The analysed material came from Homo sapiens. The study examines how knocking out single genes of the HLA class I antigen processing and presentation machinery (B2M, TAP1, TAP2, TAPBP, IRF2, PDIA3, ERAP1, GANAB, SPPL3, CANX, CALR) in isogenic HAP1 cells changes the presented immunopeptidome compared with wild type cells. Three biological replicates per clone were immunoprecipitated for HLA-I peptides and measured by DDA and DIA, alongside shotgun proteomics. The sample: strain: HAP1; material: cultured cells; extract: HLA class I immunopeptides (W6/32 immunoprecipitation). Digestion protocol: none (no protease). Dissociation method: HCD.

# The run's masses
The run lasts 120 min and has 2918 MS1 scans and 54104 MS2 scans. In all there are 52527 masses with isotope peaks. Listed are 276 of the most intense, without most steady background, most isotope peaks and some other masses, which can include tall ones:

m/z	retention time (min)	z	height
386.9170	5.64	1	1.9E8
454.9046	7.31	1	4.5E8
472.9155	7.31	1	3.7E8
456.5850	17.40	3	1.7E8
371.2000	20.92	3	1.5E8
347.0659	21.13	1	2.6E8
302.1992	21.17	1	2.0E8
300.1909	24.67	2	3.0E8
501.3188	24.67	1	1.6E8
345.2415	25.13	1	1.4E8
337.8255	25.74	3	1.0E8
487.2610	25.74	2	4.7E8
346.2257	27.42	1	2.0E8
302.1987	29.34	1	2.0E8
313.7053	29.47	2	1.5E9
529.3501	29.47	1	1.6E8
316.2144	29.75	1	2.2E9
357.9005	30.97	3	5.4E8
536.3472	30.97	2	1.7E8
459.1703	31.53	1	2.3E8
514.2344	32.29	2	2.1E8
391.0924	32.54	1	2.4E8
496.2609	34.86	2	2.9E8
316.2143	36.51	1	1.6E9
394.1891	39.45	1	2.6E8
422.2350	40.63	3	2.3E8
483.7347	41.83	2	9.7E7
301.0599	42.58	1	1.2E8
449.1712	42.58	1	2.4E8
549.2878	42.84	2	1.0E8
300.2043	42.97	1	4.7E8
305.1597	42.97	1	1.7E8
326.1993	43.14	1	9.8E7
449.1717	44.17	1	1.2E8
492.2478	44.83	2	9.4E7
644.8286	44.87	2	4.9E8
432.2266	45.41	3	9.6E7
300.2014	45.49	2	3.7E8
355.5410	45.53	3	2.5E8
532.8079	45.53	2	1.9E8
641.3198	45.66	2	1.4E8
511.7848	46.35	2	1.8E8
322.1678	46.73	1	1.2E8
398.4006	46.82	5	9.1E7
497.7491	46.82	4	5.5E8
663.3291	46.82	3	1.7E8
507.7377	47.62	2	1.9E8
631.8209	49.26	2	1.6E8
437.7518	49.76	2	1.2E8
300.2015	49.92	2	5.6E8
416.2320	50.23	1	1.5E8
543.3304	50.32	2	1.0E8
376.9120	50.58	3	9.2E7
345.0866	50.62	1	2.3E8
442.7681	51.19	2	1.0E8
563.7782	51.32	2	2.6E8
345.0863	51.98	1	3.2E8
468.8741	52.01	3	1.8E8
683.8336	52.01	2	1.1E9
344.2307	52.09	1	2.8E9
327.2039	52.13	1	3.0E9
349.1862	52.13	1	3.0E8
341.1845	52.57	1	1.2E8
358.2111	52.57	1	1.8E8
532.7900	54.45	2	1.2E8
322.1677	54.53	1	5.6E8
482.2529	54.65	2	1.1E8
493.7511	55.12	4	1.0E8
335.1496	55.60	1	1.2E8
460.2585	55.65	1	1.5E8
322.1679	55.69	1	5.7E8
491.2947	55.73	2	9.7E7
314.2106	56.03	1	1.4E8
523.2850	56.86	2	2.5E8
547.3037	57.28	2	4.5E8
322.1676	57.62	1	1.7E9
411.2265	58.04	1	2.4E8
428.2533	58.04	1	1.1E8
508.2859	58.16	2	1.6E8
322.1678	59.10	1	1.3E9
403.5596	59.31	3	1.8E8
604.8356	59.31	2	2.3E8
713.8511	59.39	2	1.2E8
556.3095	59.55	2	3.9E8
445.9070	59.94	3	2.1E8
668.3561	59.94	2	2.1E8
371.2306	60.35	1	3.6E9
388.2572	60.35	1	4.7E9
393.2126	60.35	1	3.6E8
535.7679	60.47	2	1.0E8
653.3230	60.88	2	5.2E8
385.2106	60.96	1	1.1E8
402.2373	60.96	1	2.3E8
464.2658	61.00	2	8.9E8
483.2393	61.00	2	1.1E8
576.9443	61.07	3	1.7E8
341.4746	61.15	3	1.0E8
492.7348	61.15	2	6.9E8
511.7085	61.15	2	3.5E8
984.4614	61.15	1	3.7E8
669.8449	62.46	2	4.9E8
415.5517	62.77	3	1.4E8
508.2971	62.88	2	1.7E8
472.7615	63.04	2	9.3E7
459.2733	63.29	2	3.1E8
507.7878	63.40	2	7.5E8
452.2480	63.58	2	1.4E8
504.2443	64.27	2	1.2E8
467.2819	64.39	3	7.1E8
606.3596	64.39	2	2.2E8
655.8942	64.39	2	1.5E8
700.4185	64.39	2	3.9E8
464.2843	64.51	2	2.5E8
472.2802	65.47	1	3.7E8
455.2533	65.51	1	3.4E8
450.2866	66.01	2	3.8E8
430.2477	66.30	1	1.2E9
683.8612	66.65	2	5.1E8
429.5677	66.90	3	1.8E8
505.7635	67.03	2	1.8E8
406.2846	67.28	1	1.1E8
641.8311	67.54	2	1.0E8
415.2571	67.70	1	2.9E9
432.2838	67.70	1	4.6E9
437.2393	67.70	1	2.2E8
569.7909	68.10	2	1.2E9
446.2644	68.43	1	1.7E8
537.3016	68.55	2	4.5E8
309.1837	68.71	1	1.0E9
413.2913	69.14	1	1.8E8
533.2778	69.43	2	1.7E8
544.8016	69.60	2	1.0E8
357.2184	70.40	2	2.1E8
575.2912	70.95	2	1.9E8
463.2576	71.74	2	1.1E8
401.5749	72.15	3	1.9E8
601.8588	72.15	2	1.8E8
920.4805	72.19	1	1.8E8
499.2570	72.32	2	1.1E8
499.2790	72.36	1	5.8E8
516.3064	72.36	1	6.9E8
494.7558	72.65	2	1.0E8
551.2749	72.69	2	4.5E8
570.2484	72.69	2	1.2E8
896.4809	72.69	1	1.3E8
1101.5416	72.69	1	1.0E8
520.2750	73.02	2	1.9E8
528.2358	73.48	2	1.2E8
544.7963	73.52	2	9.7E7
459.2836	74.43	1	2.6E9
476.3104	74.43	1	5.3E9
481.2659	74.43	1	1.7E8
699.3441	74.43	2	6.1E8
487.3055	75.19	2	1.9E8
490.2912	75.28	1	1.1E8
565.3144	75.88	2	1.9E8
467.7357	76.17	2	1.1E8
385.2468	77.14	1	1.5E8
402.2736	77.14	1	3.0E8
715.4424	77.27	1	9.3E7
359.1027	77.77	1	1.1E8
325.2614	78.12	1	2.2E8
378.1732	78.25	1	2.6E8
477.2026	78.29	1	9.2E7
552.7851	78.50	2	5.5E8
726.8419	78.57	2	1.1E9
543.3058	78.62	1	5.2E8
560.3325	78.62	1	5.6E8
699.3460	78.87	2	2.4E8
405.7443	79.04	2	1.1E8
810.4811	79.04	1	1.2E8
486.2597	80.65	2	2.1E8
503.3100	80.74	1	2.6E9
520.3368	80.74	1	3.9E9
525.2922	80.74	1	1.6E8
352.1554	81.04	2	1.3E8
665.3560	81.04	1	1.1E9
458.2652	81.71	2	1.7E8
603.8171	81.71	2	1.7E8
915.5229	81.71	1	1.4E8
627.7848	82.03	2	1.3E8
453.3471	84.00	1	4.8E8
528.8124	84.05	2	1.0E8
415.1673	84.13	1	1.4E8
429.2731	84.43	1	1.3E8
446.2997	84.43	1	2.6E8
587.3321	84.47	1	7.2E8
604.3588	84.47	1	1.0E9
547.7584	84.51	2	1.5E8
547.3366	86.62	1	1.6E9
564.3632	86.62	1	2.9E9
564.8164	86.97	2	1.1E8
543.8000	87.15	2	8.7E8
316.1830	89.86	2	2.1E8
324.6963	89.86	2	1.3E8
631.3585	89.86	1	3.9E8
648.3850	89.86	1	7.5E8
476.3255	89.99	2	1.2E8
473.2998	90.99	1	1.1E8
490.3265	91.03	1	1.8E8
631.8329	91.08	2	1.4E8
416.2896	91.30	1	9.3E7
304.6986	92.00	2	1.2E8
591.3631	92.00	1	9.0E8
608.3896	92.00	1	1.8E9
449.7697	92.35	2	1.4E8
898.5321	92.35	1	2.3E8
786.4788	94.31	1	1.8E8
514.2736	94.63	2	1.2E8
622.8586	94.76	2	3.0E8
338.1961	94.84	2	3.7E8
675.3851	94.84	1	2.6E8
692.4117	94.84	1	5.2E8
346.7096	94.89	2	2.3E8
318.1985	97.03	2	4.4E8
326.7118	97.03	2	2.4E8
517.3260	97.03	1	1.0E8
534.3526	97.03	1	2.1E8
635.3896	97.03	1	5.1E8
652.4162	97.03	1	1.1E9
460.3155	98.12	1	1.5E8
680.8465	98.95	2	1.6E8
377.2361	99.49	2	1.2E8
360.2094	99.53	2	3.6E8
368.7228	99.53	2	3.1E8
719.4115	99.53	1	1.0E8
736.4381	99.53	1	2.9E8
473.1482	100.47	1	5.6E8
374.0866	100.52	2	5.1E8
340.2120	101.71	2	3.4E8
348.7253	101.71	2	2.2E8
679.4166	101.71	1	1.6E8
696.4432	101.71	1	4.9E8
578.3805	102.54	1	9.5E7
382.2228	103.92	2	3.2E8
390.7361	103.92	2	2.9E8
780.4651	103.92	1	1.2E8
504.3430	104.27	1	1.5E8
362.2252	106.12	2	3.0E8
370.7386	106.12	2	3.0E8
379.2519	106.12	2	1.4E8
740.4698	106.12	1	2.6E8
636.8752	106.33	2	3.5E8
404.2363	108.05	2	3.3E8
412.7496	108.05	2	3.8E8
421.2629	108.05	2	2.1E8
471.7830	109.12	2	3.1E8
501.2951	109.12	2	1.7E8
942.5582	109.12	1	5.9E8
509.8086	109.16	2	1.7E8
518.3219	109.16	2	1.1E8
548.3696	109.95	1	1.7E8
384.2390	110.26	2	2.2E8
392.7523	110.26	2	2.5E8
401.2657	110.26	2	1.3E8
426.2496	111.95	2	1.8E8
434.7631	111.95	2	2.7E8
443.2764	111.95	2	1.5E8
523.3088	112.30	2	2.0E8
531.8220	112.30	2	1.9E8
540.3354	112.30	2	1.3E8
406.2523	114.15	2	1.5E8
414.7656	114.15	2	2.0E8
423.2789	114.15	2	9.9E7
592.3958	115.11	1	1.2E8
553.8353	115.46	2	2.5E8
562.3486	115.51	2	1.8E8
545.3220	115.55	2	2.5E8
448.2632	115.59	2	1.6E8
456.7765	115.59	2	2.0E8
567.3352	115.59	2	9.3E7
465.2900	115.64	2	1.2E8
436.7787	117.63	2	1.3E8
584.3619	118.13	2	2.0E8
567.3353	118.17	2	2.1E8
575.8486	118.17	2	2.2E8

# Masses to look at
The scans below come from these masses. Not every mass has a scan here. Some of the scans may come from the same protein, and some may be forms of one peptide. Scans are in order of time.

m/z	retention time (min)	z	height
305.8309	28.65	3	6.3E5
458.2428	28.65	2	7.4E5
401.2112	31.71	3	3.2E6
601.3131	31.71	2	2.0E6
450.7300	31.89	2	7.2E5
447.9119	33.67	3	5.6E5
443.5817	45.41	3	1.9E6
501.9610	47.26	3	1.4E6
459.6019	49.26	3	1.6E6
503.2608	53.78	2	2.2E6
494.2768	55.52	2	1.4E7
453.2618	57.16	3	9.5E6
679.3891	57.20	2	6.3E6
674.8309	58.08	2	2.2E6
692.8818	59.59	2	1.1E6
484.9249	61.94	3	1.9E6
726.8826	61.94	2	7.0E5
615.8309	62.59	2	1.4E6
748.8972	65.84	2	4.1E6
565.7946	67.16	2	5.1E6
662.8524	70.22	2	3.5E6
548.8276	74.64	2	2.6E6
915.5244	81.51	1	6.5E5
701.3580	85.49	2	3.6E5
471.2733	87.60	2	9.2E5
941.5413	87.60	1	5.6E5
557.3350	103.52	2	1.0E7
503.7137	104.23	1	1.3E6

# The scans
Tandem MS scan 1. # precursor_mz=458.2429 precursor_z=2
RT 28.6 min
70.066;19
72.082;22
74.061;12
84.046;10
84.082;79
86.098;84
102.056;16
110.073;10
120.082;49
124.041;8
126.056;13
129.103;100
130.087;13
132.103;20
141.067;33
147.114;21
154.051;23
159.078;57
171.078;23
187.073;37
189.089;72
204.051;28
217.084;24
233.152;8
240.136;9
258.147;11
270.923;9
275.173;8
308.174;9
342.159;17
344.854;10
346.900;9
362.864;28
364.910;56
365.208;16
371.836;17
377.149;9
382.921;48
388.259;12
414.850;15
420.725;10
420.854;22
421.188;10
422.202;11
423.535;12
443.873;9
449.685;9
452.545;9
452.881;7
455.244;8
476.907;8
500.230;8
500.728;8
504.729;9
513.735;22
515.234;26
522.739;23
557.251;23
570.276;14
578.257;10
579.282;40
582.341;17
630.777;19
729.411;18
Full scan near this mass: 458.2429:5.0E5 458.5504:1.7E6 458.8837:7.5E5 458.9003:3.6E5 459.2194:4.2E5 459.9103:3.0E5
Ions assigned: 84.046 -> immonium E-H2O; 84.082 -> immonium K-NH3; 86.098 -> immonium L/I; 102.056 -> immonium E; 110.073 -> immonium H; 120.082 -> immonium F; 129.103 -> y1-H2O; 130.087 -> y1-NH3; 147.114 -> y1; 159.078 -> a2; 187.073 -> b2; 258.147 -> y2-NH3; 275.173 -> y2; 308.174 -> int. GHI; 342.159 -> int. FGH; 365.208 -> y6²⁺; 388.259 -> y3; 420.725 -> y7-H2O²⁺; 455.244 -> int. FGHI; 582.341 -> y5; 729.411 -> y6
Best candidate: GEFGHIQK (confident)
From: CCHC-type zinc finger nucleic acid binding protein (CNBP, P62633)

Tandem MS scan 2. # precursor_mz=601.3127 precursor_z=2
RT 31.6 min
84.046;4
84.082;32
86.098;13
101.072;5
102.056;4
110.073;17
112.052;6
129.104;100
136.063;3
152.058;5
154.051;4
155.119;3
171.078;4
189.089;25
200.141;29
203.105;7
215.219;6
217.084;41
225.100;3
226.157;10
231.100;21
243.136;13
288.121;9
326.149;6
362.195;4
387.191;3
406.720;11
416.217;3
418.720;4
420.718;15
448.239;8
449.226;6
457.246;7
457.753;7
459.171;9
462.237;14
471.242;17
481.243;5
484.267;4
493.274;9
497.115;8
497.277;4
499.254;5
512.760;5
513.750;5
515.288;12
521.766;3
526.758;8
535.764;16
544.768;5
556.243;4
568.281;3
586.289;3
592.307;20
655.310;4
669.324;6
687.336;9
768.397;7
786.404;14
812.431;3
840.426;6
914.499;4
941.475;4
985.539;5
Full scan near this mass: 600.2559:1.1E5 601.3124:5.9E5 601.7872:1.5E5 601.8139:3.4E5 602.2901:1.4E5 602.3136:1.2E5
Ions assigned: 84.046 -> immonium E-H2O; 84.082 -> immonium K-NH3; 86.098 -> immonium L/I; 102.056 -> immonium E; 110.073 -> immonium H; 189.089 -> a2; 200.141 -> int. AK; 203.105 -> int. TE-CO; 217.084 -> b2; 225.100 -> int. SH; 231.100 -> int. TE; 243.136 -> y2-H2O; 288.121 -> b3; 326.149 -> int. TSH; 362.195 -> y3; 416.217 -> b4; 420.718 -> b8²⁺; 457.753 -> y8²⁺; 462.237 -> b9-H2O²⁺; 471.242 -> b9²⁺; 481.243 -> y4-H2O; 484.267 -> y9-H2O²⁺; 493.274 -> y9²⁺; 497.277 -> b5-H2O; 499.254 -> y4; 515.288 -> b5; 526.758 -> b10-H2O²⁺; 535.764 -> b10²⁺; 568.281 -> y5-H2O; 586.289 -> y5; 592.307 -> precursor-H2O²⁺; 669.324 -> y6-H2O; 687.336 -> y6; 768.397 -> y7-H2O; 786.404 -> y7; 812.431 -> a8; 840.426 -> b8; 914.499 -> y8; 941.475 -> b9; 985.539 -> y9
Best candidate: SEAKVTSHTEL (confident)
From: Adenomatous polyposis coli protein (APC, P25054)

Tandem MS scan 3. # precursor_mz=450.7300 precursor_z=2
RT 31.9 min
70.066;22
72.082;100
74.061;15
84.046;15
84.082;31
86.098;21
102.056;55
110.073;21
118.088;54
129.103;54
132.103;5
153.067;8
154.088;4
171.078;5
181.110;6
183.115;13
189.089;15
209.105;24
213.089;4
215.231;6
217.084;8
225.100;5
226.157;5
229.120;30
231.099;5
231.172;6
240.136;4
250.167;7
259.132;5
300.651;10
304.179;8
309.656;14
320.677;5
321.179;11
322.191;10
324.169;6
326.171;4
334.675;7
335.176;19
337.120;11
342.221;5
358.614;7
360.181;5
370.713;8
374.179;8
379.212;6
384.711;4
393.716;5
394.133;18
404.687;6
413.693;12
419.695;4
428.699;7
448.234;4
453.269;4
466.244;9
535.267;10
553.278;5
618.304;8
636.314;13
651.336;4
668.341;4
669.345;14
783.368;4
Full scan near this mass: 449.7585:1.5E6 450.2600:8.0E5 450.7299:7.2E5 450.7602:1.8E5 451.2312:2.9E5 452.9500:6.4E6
Ions assigned: 72.082 -> immonium V; 74.061 -> immonium T; 84.046 -> immonium E-H2O; 86.098 -> immonium L/I; 102.056 -> immonium E; 110.073 -> immonium H; 118.088 -> y1; 181.110 -> a2; 209.105 -> b2; 229.120 -> y2-H2O; 304.179 -> b3-H2O; 322.191 -> b3; 379.212 -> b4; 448.234 -> b5-H2O; 466.244 -> b5; 535.267 -> b6-H2O; 553.278 -> b6; 636.314 -> b7-H2O; 783.368 -> b8
Best candidate: HAIGSSTEV (confident)
From: Zinc finger MYM-type protein 1 (ZMYM1, Q5SVZ6)

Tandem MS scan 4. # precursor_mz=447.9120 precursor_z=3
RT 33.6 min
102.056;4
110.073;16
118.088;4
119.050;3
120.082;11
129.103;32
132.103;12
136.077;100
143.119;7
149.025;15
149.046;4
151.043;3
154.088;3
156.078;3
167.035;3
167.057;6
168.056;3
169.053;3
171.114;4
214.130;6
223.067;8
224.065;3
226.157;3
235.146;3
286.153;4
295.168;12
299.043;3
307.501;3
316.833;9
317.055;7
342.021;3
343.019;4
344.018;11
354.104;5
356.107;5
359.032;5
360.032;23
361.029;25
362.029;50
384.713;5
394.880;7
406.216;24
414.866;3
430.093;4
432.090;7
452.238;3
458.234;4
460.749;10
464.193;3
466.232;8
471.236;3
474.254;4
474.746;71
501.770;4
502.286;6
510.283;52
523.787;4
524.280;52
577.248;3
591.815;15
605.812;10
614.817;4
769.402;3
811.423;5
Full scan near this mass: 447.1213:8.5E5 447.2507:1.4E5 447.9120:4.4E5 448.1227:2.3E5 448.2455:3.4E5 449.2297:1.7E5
Ions assigned: 102.056 -> immonium E; 110.073 -> immonium H; 132.103 -> y1; 136.077 -> immonium Y; 286.153 -> b2; 295.168 -> y2; 406.216 -> b7²⁺; 466.232 -> b8-NH3²⁺; 471.236 -> b4; 474.746 -> b8²⁺; 524.280 -> b9²⁺; 605.812 -> b10²⁺; 811.423 -> b7
Best candidate: REQGPSRHVYL (confident)
From: Mediator of RNA polymerase II transcription subunit 14 (MED14, O60244)

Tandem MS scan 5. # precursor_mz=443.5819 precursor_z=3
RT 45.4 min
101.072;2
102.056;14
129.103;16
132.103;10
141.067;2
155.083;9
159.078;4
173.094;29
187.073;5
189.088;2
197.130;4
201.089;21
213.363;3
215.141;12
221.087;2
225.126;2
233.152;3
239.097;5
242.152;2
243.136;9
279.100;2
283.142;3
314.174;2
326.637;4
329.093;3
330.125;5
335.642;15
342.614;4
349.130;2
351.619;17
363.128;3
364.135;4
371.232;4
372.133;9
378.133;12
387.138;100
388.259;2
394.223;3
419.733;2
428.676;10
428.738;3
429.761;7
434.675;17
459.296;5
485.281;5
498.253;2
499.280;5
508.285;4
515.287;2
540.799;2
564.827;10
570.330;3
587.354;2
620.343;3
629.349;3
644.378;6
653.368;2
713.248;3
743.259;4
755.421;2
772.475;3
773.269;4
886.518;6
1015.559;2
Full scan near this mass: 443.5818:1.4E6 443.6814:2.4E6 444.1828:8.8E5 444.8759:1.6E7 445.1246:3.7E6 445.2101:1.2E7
Ions assigned: 102.056 -> immonium E; 132.103 -> y1; 173.094 -> a2; 201.089 -> b2; 314.174 -> b3; 485.281 -> int. LENK; 499.280 -> y8-H2O²⁺; 508.285 -> y8²⁺; 564.827 -> y9²⁺; 620.343 -> y10-H2O²⁺; 629.349 -> y10²⁺; 644.378 -> y5; 772.475 -> y6; 886.518 -> y7; 1015.559 -> y8
Best candidate: AELENKNREIL (confident)
From: Dystrobrevin alpha (DTNA, Q9Y4J8) (or a close relative)
Likely co-fragmented peptide: GEIQAGAKL, charge 2, m/z 443.76; its peaks: 187.073 -> b2; 388.259 -> y4; 459.296 -> y5; 587.354 -> y6; 755.421 -> b8

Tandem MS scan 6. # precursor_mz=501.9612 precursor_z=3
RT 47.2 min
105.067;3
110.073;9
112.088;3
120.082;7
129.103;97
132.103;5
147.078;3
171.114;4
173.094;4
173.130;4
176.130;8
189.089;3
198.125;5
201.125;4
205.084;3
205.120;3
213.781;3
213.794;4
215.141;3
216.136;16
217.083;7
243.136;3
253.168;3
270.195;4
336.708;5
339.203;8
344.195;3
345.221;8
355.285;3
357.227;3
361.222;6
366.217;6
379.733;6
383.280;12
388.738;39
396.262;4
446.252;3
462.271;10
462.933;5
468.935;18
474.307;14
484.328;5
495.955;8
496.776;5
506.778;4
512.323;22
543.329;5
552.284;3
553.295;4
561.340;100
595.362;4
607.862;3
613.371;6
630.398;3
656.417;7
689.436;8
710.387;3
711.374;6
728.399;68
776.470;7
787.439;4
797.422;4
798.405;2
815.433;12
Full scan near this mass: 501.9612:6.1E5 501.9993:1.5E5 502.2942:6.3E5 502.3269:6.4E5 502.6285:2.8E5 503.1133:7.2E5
Ions assigned: 112.088 -> immonium R-NH3; 173.130 -> int. SL-CO; 189.089 -> int. TD-CO; 198.125 -> int. SK-H2O; 201.125 -> int. SL; 205.120 -> y2; 215.141 -> int. LE-CO; 216.136 -> int. SK; 217.083 -> int. TD; 243.136 -> int. LE; 253.168 -> b2-NH3; 270.195 -> b2; 336.708 -> y6-NH3²⁺; 344.195 -> y3-NH3; 345.221 -> y6²⁺; 355.285 -> a3; 357.227 -> int. SLR; 361.222 -> y3; 379.733 -> y7-H2O²⁺; 383.280 -> b3; 388.738 -> y7²⁺; 446.252 -> y8²⁺; 474.307 -> y4; 484.328 -> a4; 495.955 -> precursor-H2O³⁺; 496.776 -> y9²⁺; 506.778 -> b9-H2O²⁺; 512.323 -> b4; 543.329 -> y5-H2O; 561.340 -> y5; 595.362 -> b5-H2O; 613.371 -> b5; 689.436 -> y6; 710.387 -> b6-H2O; 711.374 -> b6-NH3; 728.399 -> b6; 776.470 -> y7; 787.439 -> a7; 797.422 -> b7-H2O; 798.405 -> b7-NH3; 815.433 -> b7
Best candidate: RLLETDSKSLRSV (confident)
From: Ecotropic viral integration site 5 protein homolog (EVI5, O60447)

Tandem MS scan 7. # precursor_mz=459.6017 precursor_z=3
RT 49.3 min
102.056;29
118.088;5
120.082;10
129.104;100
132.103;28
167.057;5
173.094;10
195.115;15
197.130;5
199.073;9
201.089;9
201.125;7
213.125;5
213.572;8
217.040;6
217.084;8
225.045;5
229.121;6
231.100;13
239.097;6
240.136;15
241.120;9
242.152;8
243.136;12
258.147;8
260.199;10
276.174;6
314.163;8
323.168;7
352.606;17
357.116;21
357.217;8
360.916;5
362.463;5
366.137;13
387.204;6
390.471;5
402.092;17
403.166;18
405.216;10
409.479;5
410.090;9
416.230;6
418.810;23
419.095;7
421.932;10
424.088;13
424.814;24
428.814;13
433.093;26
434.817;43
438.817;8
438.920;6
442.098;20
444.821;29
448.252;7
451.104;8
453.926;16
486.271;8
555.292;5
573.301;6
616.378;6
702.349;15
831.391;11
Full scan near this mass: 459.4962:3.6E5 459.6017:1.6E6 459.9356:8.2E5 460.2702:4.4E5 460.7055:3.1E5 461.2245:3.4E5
Ions assigned: 102.056 -> immonium E; 120.082 -> immonium F; 132.103 -> y1; 240.136 -> b2-H2O; 241.120 -> b2-NH3; 242.152 -> y2-H2O; 243.136 -> y2-NH3; 258.147 -> b2; 323.168 -> b5-NH3²⁺; 387.204 -> b3-H2O; 405.216 -> b3; 453.926 -> precursor-NH3³⁺; 616.378 -> y5
Best candidate: KEFKEVEKVQL (probable)
From: Protein FAM228B (FAM228B, P0C875)

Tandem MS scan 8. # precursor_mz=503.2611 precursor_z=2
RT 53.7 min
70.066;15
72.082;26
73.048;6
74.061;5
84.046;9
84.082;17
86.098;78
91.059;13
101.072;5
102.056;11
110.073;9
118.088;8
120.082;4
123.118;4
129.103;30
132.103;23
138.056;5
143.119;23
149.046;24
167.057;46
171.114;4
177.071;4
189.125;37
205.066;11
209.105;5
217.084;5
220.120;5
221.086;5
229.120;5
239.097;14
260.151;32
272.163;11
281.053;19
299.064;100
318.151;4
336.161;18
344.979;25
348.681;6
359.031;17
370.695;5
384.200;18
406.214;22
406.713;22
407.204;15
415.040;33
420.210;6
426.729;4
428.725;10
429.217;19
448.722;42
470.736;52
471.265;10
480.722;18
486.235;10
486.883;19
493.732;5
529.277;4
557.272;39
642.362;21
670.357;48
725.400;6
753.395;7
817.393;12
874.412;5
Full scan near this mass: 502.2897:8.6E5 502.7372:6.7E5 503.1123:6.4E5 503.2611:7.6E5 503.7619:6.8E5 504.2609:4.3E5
Ions assigned: 84.046 -> immonium E-H2O; 86.098 -> immonium L/I; 102.056 -> immonium E; 132.103 -> y1; 171.114 -> y2-H2O; 189.125 -> y2; 272.163 -> y3-CH4SO; 318.151 -> y3-H2O; 336.161 -> y3; 471.265 -> precursor-CH4SO²⁺; 486.235 -> b4; 529.277 -> a5; 557.272 -> b5; 642.362 -> a6; 670.357 -> b6; 753.395 -> b7-CH4SO; 817.393 -> b7; 874.412 -> b8
Best candidate: REAEAIM(ox)GL (confident)
From: Ecotropic viral integration site 5 protein homolog (EVI5, O60447)

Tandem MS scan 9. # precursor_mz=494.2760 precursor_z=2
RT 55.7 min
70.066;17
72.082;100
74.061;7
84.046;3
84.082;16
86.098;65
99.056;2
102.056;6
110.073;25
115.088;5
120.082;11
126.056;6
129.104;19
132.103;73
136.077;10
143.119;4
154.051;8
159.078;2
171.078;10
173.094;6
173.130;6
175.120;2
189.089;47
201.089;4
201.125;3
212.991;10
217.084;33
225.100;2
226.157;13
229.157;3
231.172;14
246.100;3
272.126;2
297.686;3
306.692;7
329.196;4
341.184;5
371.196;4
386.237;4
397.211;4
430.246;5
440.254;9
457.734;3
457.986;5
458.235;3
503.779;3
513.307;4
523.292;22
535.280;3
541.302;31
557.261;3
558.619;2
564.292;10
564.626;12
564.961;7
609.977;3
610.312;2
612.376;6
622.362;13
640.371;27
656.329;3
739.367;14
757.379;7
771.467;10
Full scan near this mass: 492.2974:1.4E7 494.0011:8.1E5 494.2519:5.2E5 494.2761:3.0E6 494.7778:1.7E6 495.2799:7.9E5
Ions assigned: 70.066 -> immonium P; 72.082 -> immonium V; 74.061 -> immonium T; 84.046 -> immonium E-H2O; 84.082 -> immonium K-NH3; 86.098 -> immonium L/I; 102.056 -> immonium E; 132.103 -> y1; 173.130 -> int. VT-CO; 189.089 -> a2; 201.125 -> int. VT; 217.084 -> b2; 226.157 -> int. PK; 231.172 -> y2; 329.196 -> y6-NH3²⁺; 341.184 -> int. PKD; 386.237 -> y7²⁺; 440.254 -> int. PKDV; 541.302 -> int. PKDVT; 557.261 -> b5; 640.371 -> int. PKDVTV; 656.329 -> b6; 739.367 -> b7-H2O; 757.379 -> b7; 771.467 -> y7
Best candidate: SEPKDVTVL (confident)
From: Zinc finger protein 638 (ZNF638, Q14966)

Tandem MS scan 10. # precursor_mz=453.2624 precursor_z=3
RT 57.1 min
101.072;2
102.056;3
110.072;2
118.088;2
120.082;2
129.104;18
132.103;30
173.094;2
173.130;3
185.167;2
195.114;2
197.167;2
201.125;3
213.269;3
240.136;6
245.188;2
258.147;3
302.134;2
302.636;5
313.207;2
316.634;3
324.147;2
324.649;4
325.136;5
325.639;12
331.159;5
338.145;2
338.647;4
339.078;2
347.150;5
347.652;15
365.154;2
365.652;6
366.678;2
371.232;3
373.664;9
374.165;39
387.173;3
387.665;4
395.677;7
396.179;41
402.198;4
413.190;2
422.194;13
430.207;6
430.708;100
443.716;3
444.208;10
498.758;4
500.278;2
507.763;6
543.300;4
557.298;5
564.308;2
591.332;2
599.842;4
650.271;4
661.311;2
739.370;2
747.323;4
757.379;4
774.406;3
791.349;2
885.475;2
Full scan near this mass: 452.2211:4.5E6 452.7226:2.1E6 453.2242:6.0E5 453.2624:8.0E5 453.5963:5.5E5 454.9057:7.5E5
Ions assigned: 101.072 -> immonium Q; 102.056 -> immonium E; 132.103 -> y1; 240.136 -> b2-H2O; 245.188 -> y2; 258.147 -> b2; 371.232 -> b3; 498.758 -> b8-H2O²⁺; 500.278 -> b4; 507.763 -> b8²⁺; 557.298 -> b9²⁺; 739.370 -> b6-H2O; 757.379 -> b6; 885.475 -> b7
Best candidate: KELEQEKEVLL (confident)
From: Suppressor APC domain-containing protein 2 (SAPCD2, Q86UD0)

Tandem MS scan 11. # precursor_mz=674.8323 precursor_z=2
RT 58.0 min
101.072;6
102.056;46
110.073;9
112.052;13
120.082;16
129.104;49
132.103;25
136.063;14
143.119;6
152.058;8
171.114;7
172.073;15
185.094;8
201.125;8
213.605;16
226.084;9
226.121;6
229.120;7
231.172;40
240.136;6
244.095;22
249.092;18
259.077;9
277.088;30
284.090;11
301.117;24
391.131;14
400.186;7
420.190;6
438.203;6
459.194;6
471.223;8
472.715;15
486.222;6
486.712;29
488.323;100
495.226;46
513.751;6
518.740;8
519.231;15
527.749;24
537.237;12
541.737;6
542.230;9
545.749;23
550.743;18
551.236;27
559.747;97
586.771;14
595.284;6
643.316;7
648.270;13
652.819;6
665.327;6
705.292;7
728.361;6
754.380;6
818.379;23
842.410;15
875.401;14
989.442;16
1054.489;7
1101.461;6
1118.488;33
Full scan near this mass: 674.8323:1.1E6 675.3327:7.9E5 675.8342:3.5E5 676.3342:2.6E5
Ions assigned: 102.056 -> immonium E; 132.103 -> y1; 143.119 -> int. GL-CO; 171.114 -> int. GL; 172.073 -> int. GN; 201.125 -> int. EV-CO; 226.084 -> int. EN-H2O; 229.120 -> int. EV; 231.172 -> y2; 244.095 -> int. EN; 249.092 -> a2; 259.077 -> b2-H2O; 277.088 -> b2; 301.117 -> int. GNE; 391.131 -> b3; 400.186 -> int. GNEV; 438.203 -> b8²⁺; 486.222 -> b9-H2O²⁺; 486.712 -> b9-NH3²⁺; 495.226 -> b9²⁺; 519.231 -> b4; 550.743 -> b10-H2O²⁺; 551.236 -> b10-NH3²⁺; 559.747 -> b10²⁺; 648.270 -> b5; 705.292 -> b6; 754.380 -> b7-CH4SO; 818.379 -> b7; 875.401 -> b8; 989.442 -> b9; 1054.489 -> b10-CH4SO; 1101.461 -> b10-NH3; 1118.488 -> b10
Best candidate: M(ox)ENKEGLGNEVL (confident)
From: NBAS subunit of NRZ tethering complex (NBAS, A2RRP1)

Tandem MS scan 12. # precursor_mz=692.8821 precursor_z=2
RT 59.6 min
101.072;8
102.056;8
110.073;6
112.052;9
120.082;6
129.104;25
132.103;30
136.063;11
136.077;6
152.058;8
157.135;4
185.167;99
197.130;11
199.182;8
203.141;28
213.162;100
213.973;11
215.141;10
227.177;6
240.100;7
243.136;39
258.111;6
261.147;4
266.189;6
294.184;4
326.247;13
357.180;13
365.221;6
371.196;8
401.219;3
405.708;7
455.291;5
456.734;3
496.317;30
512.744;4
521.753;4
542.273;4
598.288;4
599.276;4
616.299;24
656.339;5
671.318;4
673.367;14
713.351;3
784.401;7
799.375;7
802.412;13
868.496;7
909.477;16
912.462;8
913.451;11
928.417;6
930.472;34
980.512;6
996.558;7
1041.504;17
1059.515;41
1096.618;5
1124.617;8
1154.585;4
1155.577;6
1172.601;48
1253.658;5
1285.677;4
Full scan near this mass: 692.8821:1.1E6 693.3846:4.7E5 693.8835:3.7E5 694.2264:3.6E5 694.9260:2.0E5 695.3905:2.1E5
Ions assigned: 101.072 -> immonium Q; 102.056 -> immonium E; 132.103 -> y1; 185.167 -> a2; 199.182 -> int. LL-CO; 213.162 -> b2; 227.177 -> int. LL; 240.100 -> int. EQ-H2O; 243.136 -> y2-H2O; 258.111 -> int. EQ; 261.147 -> y2; 326.247 -> b3; 371.196 -> y3-H2O; 455.291 -> b4; 456.734 -> y7-H2O²⁺; 521.753 -> y8-NH3²⁺; 542.273 -> int. QERQ; 656.339 -> y5-NH3; 673.367 -> y5; 784.401 -> y6-H2O; 802.412 -> y6; 868.496 -> b7; 912.462 -> y7-H2O; 913.451 -> y7-NH3; 930.472 -> y7; 996.558 -> b8; 1041.504 -> y8-H2O; 1059.515 -> y8; 1096.618 -> a9; 1124.617 -> b9; 1154.585 -> y9-H2O; 1155.577 -> y9-NH3; 1172.601 -> y9; 1253.658 -> b10; 1285.677 -> y10
Best candidate: VLLEQERQQEI (confident)
From: Splicing factor 3B subunit 2 (SF3B2, Q13435)

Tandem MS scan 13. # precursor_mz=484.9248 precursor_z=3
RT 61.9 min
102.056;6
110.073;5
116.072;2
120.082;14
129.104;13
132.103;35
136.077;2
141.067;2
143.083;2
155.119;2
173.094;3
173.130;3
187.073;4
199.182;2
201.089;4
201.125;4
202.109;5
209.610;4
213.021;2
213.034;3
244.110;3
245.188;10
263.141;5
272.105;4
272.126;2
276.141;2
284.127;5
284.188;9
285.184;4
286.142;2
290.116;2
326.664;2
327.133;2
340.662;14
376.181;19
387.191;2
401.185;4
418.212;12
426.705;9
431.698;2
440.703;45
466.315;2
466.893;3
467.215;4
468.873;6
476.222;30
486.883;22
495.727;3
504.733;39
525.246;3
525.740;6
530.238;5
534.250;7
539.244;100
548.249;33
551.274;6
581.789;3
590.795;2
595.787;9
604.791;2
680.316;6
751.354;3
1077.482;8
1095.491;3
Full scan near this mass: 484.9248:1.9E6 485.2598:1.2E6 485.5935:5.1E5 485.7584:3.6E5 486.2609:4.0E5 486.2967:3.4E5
Ions assigned: 102.056 -> immonium E; 110.073 -> immonium H; 132.103 -> y1; 173.094 -> int. EA-CO; 173.130 -> int. SL-CO; 201.089 -> int. EA; 201.125 -> int. SL; 245.188 -> y2; 272.126 -> int. AEA; 276.141 -> b5²⁺; 340.662 -> b6²⁺; 376.181 -> b7²⁺; 431.698 -> b8-H2O²⁺; 440.703 -> b8²⁺; 467.215 -> b9-H2O²⁺; 476.222 -> b9²⁺; 495.727 -> b10-H2O²⁺; 504.733 -> b10²⁺; 534.250 -> b5-NH3; 539.244 -> b11-H2O²⁺; 548.249 -> b11²⁺; 551.274 -> b5; 595.787 -> b12-H2O²⁺; 604.791 -> b12²⁺; 680.316 -> b6; 751.354 -> b7; 1077.482 -> b11-H2O; 1095.491 -> b11
Best candidate: REAGHEAEAGSLLL (confident)
From: NBAS subunit of NRZ tethering complex (NBAS, A2RRP1)

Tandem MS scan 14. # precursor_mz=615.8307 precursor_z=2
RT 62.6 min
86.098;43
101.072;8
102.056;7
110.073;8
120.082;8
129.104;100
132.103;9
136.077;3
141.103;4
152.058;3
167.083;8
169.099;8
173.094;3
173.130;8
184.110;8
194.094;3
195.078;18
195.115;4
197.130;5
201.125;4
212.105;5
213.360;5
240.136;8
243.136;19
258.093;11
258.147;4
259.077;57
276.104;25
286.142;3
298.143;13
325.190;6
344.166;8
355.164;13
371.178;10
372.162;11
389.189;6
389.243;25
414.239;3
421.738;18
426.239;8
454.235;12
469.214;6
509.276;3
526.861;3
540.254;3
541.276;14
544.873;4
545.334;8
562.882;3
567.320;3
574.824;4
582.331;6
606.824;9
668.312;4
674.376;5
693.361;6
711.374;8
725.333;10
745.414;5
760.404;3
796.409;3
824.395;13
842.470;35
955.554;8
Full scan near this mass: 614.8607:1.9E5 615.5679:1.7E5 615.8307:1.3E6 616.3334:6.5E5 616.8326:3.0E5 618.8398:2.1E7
Ions assigned: 86.098 -> immonium L/I; 101.072 -> a1; 102.056 -> immonium E; 132.103 -> y1; 141.103 -> int. PA-CO; 169.099 -> int. PA; 212.105 -> b2-CH4SO; 240.136 -> int. KE-H2O; 243.136 -> y2-H2O; 258.093 -> b2-H2O; 258.147 -> int. KE; 259.077 -> b2-NH3; 276.104 -> b2; 286.142 -> int. EGV; 298.143 -> int. PAE; 325.190 -> b3-CH4SO; 355.164 -> int. PAEG; 371.178 -> b3-H2O; 372.162 -> b3-NH3; 389.189 -> b3; 389.243 -> y3; 414.239 -> int. EGVK; 421.738 -> y8²⁺; 454.235 -> int. PAEGV; 469.214 -> b4-NH3; 540.254 -> b5-NH3; 541.276 -> b10-H2O²⁺; 545.334 -> y5; 582.331 -> int. PAEGVK; 606.824 -> precursor-H2O²⁺; 668.312 -> b6-H2O; 674.376 -> y6; 725.333 -> b7-H2O; 745.414 -> y7; 842.470 -> y8; 955.554 -> y9
Best candidate: QM(ox)LPAEGVKEL (confident)
From: NBAS subunit of NRZ tethering complex (NBAS, A2RRP1)

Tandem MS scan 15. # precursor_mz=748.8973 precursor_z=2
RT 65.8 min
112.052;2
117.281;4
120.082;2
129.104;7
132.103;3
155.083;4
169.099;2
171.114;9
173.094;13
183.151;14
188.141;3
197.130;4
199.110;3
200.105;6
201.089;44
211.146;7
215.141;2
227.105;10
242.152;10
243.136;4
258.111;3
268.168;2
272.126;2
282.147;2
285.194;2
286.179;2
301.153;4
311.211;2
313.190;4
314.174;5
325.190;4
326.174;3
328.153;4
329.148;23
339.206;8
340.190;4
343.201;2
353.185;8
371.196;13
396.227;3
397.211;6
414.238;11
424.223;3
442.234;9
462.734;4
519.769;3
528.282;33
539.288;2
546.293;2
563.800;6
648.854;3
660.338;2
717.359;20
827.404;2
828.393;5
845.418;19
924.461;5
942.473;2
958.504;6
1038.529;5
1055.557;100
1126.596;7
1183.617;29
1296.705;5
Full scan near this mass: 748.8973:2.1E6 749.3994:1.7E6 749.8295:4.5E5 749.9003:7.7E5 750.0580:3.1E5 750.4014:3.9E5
Ions assigned: 132.103 -> y1; 169.099 -> int. AP; 171.114 -> int. IG; 173.094 -> a2; 183.151 -> int. PI-CO; 201.089 -> b2; 211.146 -> int. PI; 242.152 -> int. IQ; 243.136 -> y2-H2O; 286.179 -> a3; 314.174 -> b3; 339.206 -> int. PIQ; 343.201 -> a4; 353.185 -> b4-H2O; 371.196 -> b4; 396.227 -> int. PIQG; 414.238 -> a5; 424.223 -> b5-H2O; 442.234 -> b5; 519.769 -> y9-NH3²⁺; 528.282 -> y9²⁺; 539.288 -> b6; 546.293 -> y4; 563.800 -> y10²⁺; 648.854 -> y12²⁺; 660.338 -> y5; 717.359 -> y6; 827.404 -> y7-H2O; 828.393 -> y7-NH3; 845.418 -> y7; 958.504 -> y8; 1038.529 -> y9-NH3; 1055.557 -> y9; 1126.596 -> y10; 1183.617 -> y11; 1296.705 -> y12
Best candidate: AEIGAPIQGNREEL (confident)
From: Splicing factor 3B subunit 2 (SF3B2, Q13435)

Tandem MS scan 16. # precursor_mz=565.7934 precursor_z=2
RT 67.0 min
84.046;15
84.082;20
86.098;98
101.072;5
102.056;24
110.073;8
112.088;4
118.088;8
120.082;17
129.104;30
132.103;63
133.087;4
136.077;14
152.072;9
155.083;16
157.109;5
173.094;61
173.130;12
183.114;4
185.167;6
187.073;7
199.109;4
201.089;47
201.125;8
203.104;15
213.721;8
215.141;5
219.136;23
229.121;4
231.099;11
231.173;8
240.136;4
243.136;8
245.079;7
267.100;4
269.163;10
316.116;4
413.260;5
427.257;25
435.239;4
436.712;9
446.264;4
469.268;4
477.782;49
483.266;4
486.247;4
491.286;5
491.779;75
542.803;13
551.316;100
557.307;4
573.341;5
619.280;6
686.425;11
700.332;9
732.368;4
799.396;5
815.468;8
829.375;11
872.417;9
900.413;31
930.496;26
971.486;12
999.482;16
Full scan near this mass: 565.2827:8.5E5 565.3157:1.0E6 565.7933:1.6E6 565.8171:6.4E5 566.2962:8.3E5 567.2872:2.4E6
Ions assigned: 84.046 -> immonium E-H2O; 86.098 -> immonium L/I; 102.056 -> immonium E; 112.088 -> immonium R-NH3; 132.103 -> y1; 173.094 -> a2; 201.089 -> b2; 231.173 -> y2; 316.116 -> b3; 573.341 -> y5; 686.425 -> y6; 815.468 -> y7; 829.375 -> b7; 872.417 -> a8; 900.413 -> b8; 930.496 -> y8; 971.486 -> a9; 999.482 -> b9
Best candidate: AEDELRDAVL (confident)
From: ADP-ribosylation factor 1 (ARF1, P84077) (or a close relative)

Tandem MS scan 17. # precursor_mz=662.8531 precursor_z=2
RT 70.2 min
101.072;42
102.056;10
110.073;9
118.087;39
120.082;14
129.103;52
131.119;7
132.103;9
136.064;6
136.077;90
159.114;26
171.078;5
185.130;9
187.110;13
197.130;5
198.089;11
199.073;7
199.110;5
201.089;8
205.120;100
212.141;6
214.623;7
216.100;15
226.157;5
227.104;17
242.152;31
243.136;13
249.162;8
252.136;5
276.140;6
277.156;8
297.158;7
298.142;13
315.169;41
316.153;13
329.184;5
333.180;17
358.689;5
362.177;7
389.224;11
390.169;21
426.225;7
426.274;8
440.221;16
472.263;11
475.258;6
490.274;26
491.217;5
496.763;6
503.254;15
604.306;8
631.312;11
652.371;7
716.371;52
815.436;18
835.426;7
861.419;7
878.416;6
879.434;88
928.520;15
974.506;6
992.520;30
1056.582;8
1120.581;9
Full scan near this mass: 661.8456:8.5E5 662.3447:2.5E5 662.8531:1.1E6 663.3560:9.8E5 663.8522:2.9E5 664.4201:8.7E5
Ions assigned: 101.072 -> immonium Q; 102.056 -> immonium E; 118.087 -> y1; 136.077 -> immonium Y; 187.110 -> y2-H2O; 198.089 -> int. QS-H2O; 199.110 -> int. TP; 205.120 -> y2; 212.141 -> b2-CH4SO; 216.100 -> int. QS; 227.104 -> int. PE; 242.152 -> int. LQ; 249.162 -> int. YL-CO; 276.140 -> b2; 277.156 -> int. YL; 315.169 -> y3-H2O; 316.153 -> y3-NH3; 329.184 -> int. LQS; 333.180 -> y3; 358.689 -> b6²⁺; 362.177 -> int. M(ox)IT; 389.224 -> b3; 390.169 -> int. PEY; 426.274 -> b4-CH4SO; 440.221 -> b7²⁺; 472.263 -> b4-H2O; 490.274 -> b4; 491.217 -> int. TPEY; 496.763 -> b8²⁺; 503.254 -> int. PEYL; 604.306 -> b10²⁺; 631.312 -> int. PEYLQ; 652.371 -> b6-CH4SO; 716.371 -> b6; 815.436 -> b7-CH4SO; 835.426 -> y7; 861.419 -> b7-H2O; 879.434 -> b7; 928.520 -> b8-CH4SO; 974.506 -> b8-H2O; 992.520 -> b8; 1056.582 -> b9-CH4SO; 1120.581 -> b9
Best candidate: KM(ox)ITPEYLQSV (confident)
From: LisH domain-containing protein ARMC9 (ARMC9, Q7Z3E5)

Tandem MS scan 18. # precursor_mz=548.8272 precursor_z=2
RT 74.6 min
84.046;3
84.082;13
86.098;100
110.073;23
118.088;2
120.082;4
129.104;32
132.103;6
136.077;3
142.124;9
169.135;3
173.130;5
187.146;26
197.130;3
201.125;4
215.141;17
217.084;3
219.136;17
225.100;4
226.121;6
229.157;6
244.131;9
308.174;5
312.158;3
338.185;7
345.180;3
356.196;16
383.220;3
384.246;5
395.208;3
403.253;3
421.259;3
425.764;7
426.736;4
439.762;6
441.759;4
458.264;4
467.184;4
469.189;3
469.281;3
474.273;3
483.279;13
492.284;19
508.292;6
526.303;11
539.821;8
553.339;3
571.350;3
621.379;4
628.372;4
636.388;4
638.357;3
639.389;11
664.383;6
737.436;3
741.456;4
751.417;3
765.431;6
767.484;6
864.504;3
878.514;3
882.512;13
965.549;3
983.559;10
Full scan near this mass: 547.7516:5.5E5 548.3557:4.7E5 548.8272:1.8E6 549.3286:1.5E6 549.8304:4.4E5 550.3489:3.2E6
Ions assigned: 84.082 -> immonium K-NH3; 86.098 -> immonium L/I; 110.073 -> immonium H; 132.103 -> y1; 187.146 -> a2; 197.130 -> b2-H2O; 201.125 -> y2-H2O; 215.141 -> b2; 217.084 -> int. TD; 219.136 -> y2; 225.100 -> int. HS; 244.131 -> int. DK; 308.174 -> int. GLH; 312.158 -> b3-H2O; 338.185 -> y3-H2O; 345.180 -> int. TDK; 356.196 -> y3; 384.246 -> y7²⁺; 395.208 -> int. GLHS; 421.259 -> int. LGLH; 439.762 -> b8²⁺; 441.759 -> y8²⁺; 458.264 -> b4; 469.281 -> y4; 474.273 -> b9-H2O²⁺; 483.279 -> b9²⁺; 492.284 -> y9²⁺; 508.292 -> y5-H2O; 526.303 -> y5; 539.821 -> precursor-H2O²⁺; 553.339 -> b5-H2O; 571.350 -> b5; 621.379 -> y6-H2O; 628.372 -> b6; 639.389 -> y6; 741.456 -> b7; 767.484 -> y7; 864.504 -> y8-H2O; 878.514 -> b8; 882.512 -> y8; 965.549 -> b9; 983.559 -> y9
Best candidate: ITDKLGLHSL (confident)
From: ADP-ribosylation factor 1 (ARF1, P84077) (or a close relative)

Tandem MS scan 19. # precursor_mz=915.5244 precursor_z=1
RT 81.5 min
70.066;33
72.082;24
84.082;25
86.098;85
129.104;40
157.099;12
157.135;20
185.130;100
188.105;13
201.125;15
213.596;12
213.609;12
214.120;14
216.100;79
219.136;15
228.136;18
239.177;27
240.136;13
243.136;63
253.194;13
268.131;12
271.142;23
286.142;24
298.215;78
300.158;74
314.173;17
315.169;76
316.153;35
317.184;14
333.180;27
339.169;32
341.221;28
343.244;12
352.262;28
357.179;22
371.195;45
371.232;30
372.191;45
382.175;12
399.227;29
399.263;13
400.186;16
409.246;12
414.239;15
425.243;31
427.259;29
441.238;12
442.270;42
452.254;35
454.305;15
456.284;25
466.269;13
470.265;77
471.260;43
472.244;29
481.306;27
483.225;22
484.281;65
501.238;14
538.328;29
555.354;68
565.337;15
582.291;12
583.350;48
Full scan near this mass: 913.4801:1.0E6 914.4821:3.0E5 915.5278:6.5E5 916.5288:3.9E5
Ions assigned: 72.082 -> immonium V; 86.098 -> immonium L/I; 157.135 -> a2; 185.130 -> b2; 201.125 -> y2-H2O; 219.136 -> y2; 268.131 -> int. EGV-H2O; 271.142 -> int. GVN; 286.142 -> int. EGV; 298.215 -> b3; 300.158 -> int. LEG; 315.169 -> y3-H2O; 333.180 -> y3; 372.191 -> int. GVNT; 399.227 -> int. LEGV; 399.263 -> a4; 400.186 -> int. EGVN; 409.246 -> b4-H2O; 414.239 -> y4-H2O; 427.259 -> b4; 456.284 -> a5; 466.269 -> b5-H2O; 471.260 -> y5-H2O; 472.244 -> y5-NH3; 484.281 -> b5; 555.354 -> a6; 565.337 -> b6-H2O; 583.350 -> b6
Best candidate: ALLEGVNTV (confident)
From: Developmental pluripotency-associated protein 4 (DPPA4, Q7L190)

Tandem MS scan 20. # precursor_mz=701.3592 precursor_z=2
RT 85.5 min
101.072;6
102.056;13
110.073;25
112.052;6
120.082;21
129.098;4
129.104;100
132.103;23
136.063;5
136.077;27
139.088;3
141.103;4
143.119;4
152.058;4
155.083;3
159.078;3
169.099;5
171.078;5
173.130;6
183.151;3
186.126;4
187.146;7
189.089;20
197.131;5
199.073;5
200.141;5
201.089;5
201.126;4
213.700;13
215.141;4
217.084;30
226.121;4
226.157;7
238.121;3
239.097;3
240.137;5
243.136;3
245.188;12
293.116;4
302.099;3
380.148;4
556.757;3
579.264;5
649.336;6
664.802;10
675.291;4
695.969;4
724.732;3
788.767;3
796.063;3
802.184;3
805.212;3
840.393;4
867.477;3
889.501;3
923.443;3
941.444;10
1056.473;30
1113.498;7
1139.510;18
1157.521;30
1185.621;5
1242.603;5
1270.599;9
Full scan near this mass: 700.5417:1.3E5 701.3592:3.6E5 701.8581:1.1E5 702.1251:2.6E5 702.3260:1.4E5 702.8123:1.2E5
Ions assigned: 102.056 -> immonium E; 132.103 -> y1; 136.077 -> immonium Y; 189.089 -> a2; 199.073 -> b2-H2O; 217.084 -> b2; 245.188 -> y2; 380.148 -> b3; 579.264 -> b9²⁺; 649.336 -> b5; 941.444 -> b7; 1056.473 -> b8; 1139.510 -> b9-H2O; 1157.521 -> b9; 1185.621 -> y9; 1242.603 -> a10; 1270.599 -> b10
Best candidate: SEYLRYEDTLL (confident)
From: Thioredoxin-interacting protein (TXNIP, Q9H3M7)

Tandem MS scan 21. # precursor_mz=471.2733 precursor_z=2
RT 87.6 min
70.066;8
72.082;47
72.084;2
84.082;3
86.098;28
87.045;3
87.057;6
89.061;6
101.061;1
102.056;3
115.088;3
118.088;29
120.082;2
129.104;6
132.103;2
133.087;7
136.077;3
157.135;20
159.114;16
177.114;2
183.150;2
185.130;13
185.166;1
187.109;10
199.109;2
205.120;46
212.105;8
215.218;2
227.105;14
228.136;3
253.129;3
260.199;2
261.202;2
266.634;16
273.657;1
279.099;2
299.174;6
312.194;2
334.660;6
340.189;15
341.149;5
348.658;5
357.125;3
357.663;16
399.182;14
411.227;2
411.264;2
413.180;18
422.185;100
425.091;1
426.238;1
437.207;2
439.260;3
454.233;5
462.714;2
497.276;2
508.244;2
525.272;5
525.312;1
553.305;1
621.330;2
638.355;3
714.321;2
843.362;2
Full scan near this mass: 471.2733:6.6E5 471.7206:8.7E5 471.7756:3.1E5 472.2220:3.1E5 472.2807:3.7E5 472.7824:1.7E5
Ions assigned: 70.066 -> immonium P; 72.082 -> immonium V; 86.098 -> immonium L/I; 87.057 -> immonium N; 102.056 -> immonium E; 118.088 -> y1; 157.135 -> a2; 185.130 -> b2; 187.109 -> y2-H2O; 205.120 -> y2; 299.174 -> b3; 340.189 -> int. PEI; 341.149 -> int. NPE; 439.260 -> int. PEIV; 454.233 -> int. LNPE; 497.276 -> a5; 508.244 -> b5-NH3; 525.272 -> b5; 621.330 -> b6-NH3; 638.355 -> b6
Best candidate: ALNPEIVSV (confident)
From: Phosphatidylinositol N-acetylglucosaminyltransferase subunit A (PIGA, P37287)

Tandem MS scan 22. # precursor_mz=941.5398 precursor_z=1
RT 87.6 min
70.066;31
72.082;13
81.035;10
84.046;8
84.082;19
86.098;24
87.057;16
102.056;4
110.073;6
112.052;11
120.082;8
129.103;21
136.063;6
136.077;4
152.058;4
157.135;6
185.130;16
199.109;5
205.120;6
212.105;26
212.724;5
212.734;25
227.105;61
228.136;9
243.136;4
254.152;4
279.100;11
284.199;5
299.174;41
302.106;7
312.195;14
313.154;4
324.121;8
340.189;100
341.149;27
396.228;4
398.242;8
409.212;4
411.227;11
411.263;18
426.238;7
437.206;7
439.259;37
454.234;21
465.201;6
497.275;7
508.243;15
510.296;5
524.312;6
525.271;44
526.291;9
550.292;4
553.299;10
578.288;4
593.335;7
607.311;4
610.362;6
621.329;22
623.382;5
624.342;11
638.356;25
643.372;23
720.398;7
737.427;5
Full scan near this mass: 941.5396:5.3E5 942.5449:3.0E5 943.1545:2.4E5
The same neutral mass as scan 21, at another charge and at about the same time. Shared peaks include that scan's b2, b3, b5, b6 and y2.
Ions assigned: 70.066 -> immonium P; 72.082 -> immonium V; 84.046 -> immonium E-H2O; 86.098 -> immonium L/I; 87.057 -> immonium N; 102.056 -> immonium E; 157.135 -> a2; 185.130 -> b2; 205.120 -> y2; 299.174 -> b3; 340.189 -> int. PEI; 341.149 -> int. NPE; 396.228 -> b4; 439.259 -> int. PEIV; 454.234 -> int. LNPE; 497.275 -> a5; 508.243 -> b5-NH3; 525.271 -> b5; 526.291 -> int. PEIVS; 610.362 -> a6; 621.329 -> b6-NH3; 638.356 -> b6; 643.372 -> y6; 720.398 -> b7-NH3; 737.427 -> b7
Best candidate: ALNPEIVSV (confident)
From: Phosphatidylinositol N-acetylglucosaminyltransferase subunit A (PIGA, P37287)

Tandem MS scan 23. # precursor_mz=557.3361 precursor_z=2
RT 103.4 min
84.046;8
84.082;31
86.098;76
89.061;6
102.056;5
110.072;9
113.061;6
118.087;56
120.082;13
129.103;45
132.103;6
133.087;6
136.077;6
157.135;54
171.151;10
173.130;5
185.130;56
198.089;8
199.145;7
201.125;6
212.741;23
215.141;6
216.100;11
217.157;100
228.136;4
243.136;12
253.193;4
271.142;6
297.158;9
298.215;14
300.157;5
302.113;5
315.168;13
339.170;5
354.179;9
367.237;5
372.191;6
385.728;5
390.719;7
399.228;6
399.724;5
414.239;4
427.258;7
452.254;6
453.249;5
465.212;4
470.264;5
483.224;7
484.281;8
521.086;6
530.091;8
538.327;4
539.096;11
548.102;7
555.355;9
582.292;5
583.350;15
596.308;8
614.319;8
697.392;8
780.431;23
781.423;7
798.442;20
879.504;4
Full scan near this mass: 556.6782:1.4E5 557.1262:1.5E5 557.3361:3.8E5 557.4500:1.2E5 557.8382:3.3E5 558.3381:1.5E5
Against scan 19, this peptide measures about 198.14 Da heavier. The peaks in common include that scan's b2, b3, b4, b5 and b6.
Ions assigned: 84.046 -> immonium E-H2O; 86.098 -> immonium L/I; 102.056 -> immonium E; 118.087 -> y1; 157.135 -> a2; 173.130 -> int. TV-CO; 185.130 -> b2; 198.089 -> int. NT-H2O; 199.145 -> y2-H2O; 201.125 -> int. TV; 215.141 -> int. LE-CO; 216.100 -> int. NT; 217.157 -> y2; 243.136 -> int. LE; 271.142 -> int. GVN; 297.158 -> int. VNT-H2O; 298.215 -> b3; 300.157 -> int. LEG; 315.168 -> int. VNT; 372.191 -> int. GVNT; 399.228 -> int. LEGV; 414.239 -> int. VNTV; 427.258 -> b4; 484.281 -> b5; 555.355 -> a6; 583.350 -> b6; 697.392 -> b7; 780.431 -> b8-H2O; 781.423 -> b8-H2O+i; 798.442 -> b8; 879.504 -> b9-H2O
Best candidate: ALLEGVNTVVV (confident)
From: Developmental pluripotency-associated protein 4 (DPPA4, Q7L190)

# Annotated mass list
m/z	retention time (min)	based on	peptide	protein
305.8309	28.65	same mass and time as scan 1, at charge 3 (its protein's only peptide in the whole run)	GEFGHIQK	CNBP (rests on one peptide)
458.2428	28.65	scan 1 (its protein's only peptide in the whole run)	GEFGHIQK	CNBP (rests on one peptide)
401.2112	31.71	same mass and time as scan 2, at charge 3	SEAKVTSHTEL	APC
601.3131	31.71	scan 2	SEAKVTSHTEL	APC
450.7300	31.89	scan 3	HAIGSSTEV	ZMYM1
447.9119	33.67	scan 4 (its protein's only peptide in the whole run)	REQGPSRHVYL	MED14 (rests on one peptide)
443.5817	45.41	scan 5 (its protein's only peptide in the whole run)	AELENKNREIL	DTNA (or a close relative) (rests on one peptide)
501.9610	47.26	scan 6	RLLETDSKSLRSV	EVI5
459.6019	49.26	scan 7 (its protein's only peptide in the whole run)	KEFKEVEKVQL	FAM228B (rests on one peptide)
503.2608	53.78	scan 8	REAEAIM(ox)GL	EVI5
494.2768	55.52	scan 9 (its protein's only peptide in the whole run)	SEPKDVTVL	ZNF638 (rests on one peptide)
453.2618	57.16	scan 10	KELEQEKEVLL	SAPCD2
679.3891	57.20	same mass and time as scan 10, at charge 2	KELEQEKEVLL	SAPCD2
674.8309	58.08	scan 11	M(ox)ENKEGLGNEVL	NBAS
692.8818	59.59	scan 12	VLLEQERQQEI	SF3B2
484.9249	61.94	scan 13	REAGHEAEAGSLLL	NBAS
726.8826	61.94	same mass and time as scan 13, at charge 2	REAGHEAEAGSLLL	NBAS
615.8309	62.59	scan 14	QM(ox)LPAEGVKEL	NBAS
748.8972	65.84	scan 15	AEIGAPIQGNREEL	SF3B2
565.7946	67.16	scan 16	AEDELRDAVL	ARF1 (or a close relative)
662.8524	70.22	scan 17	KM(ox)ITPEYLQSV	ARMC9
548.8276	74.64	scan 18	ITDKLGLHSL	ARF1 (or a close relative)
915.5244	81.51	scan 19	ALLEGVNTV	DPPA4
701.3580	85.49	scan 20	SEYLRYEDTLL	TXNIP
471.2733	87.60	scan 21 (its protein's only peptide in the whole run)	ALNPEIVSV	PIGA (rests on one peptide)
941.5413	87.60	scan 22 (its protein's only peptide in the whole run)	ALNPEIVSV	PIGA (rests on one peptide)
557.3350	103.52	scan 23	ALLEGVNTVVV	DPPA4
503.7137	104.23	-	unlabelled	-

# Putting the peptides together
- Scans 6 and 8: 2 peptides of Ecotropic viral integration site 5 protein homolog (EVI5, O60447). These scans cover residues 94-106 and 517-525 of its 810 residues.
- Scans 11, 13 and 14: 3 peptides of NBAS subunit of NRZ tethering complex (NBAS, A2RRP1). These scans cover residues 2210-2221, 2232-2242 and 2335-2348 of its 2371 residues.
- Scans 12 and 15: 2 peptides of Splicing factor 3B subunit 2 (SF3B2, Q13435). These scans cover residues 37-50 and 186-196 of its 895 residues.
- Scans 16 and 18: 2 peptides of ADP-ribosylation factor 1 (ARF1, P84077). These scans cover residues 112-121 and 139-148 of its 181 residues. Each could also come from a close relative.
- Scans 19 and 23: 2 peptides of Developmental pluripotency-associated protein 4 (DPPA4, Q7L190). These scans cover residues 184-194 of its 304 residues.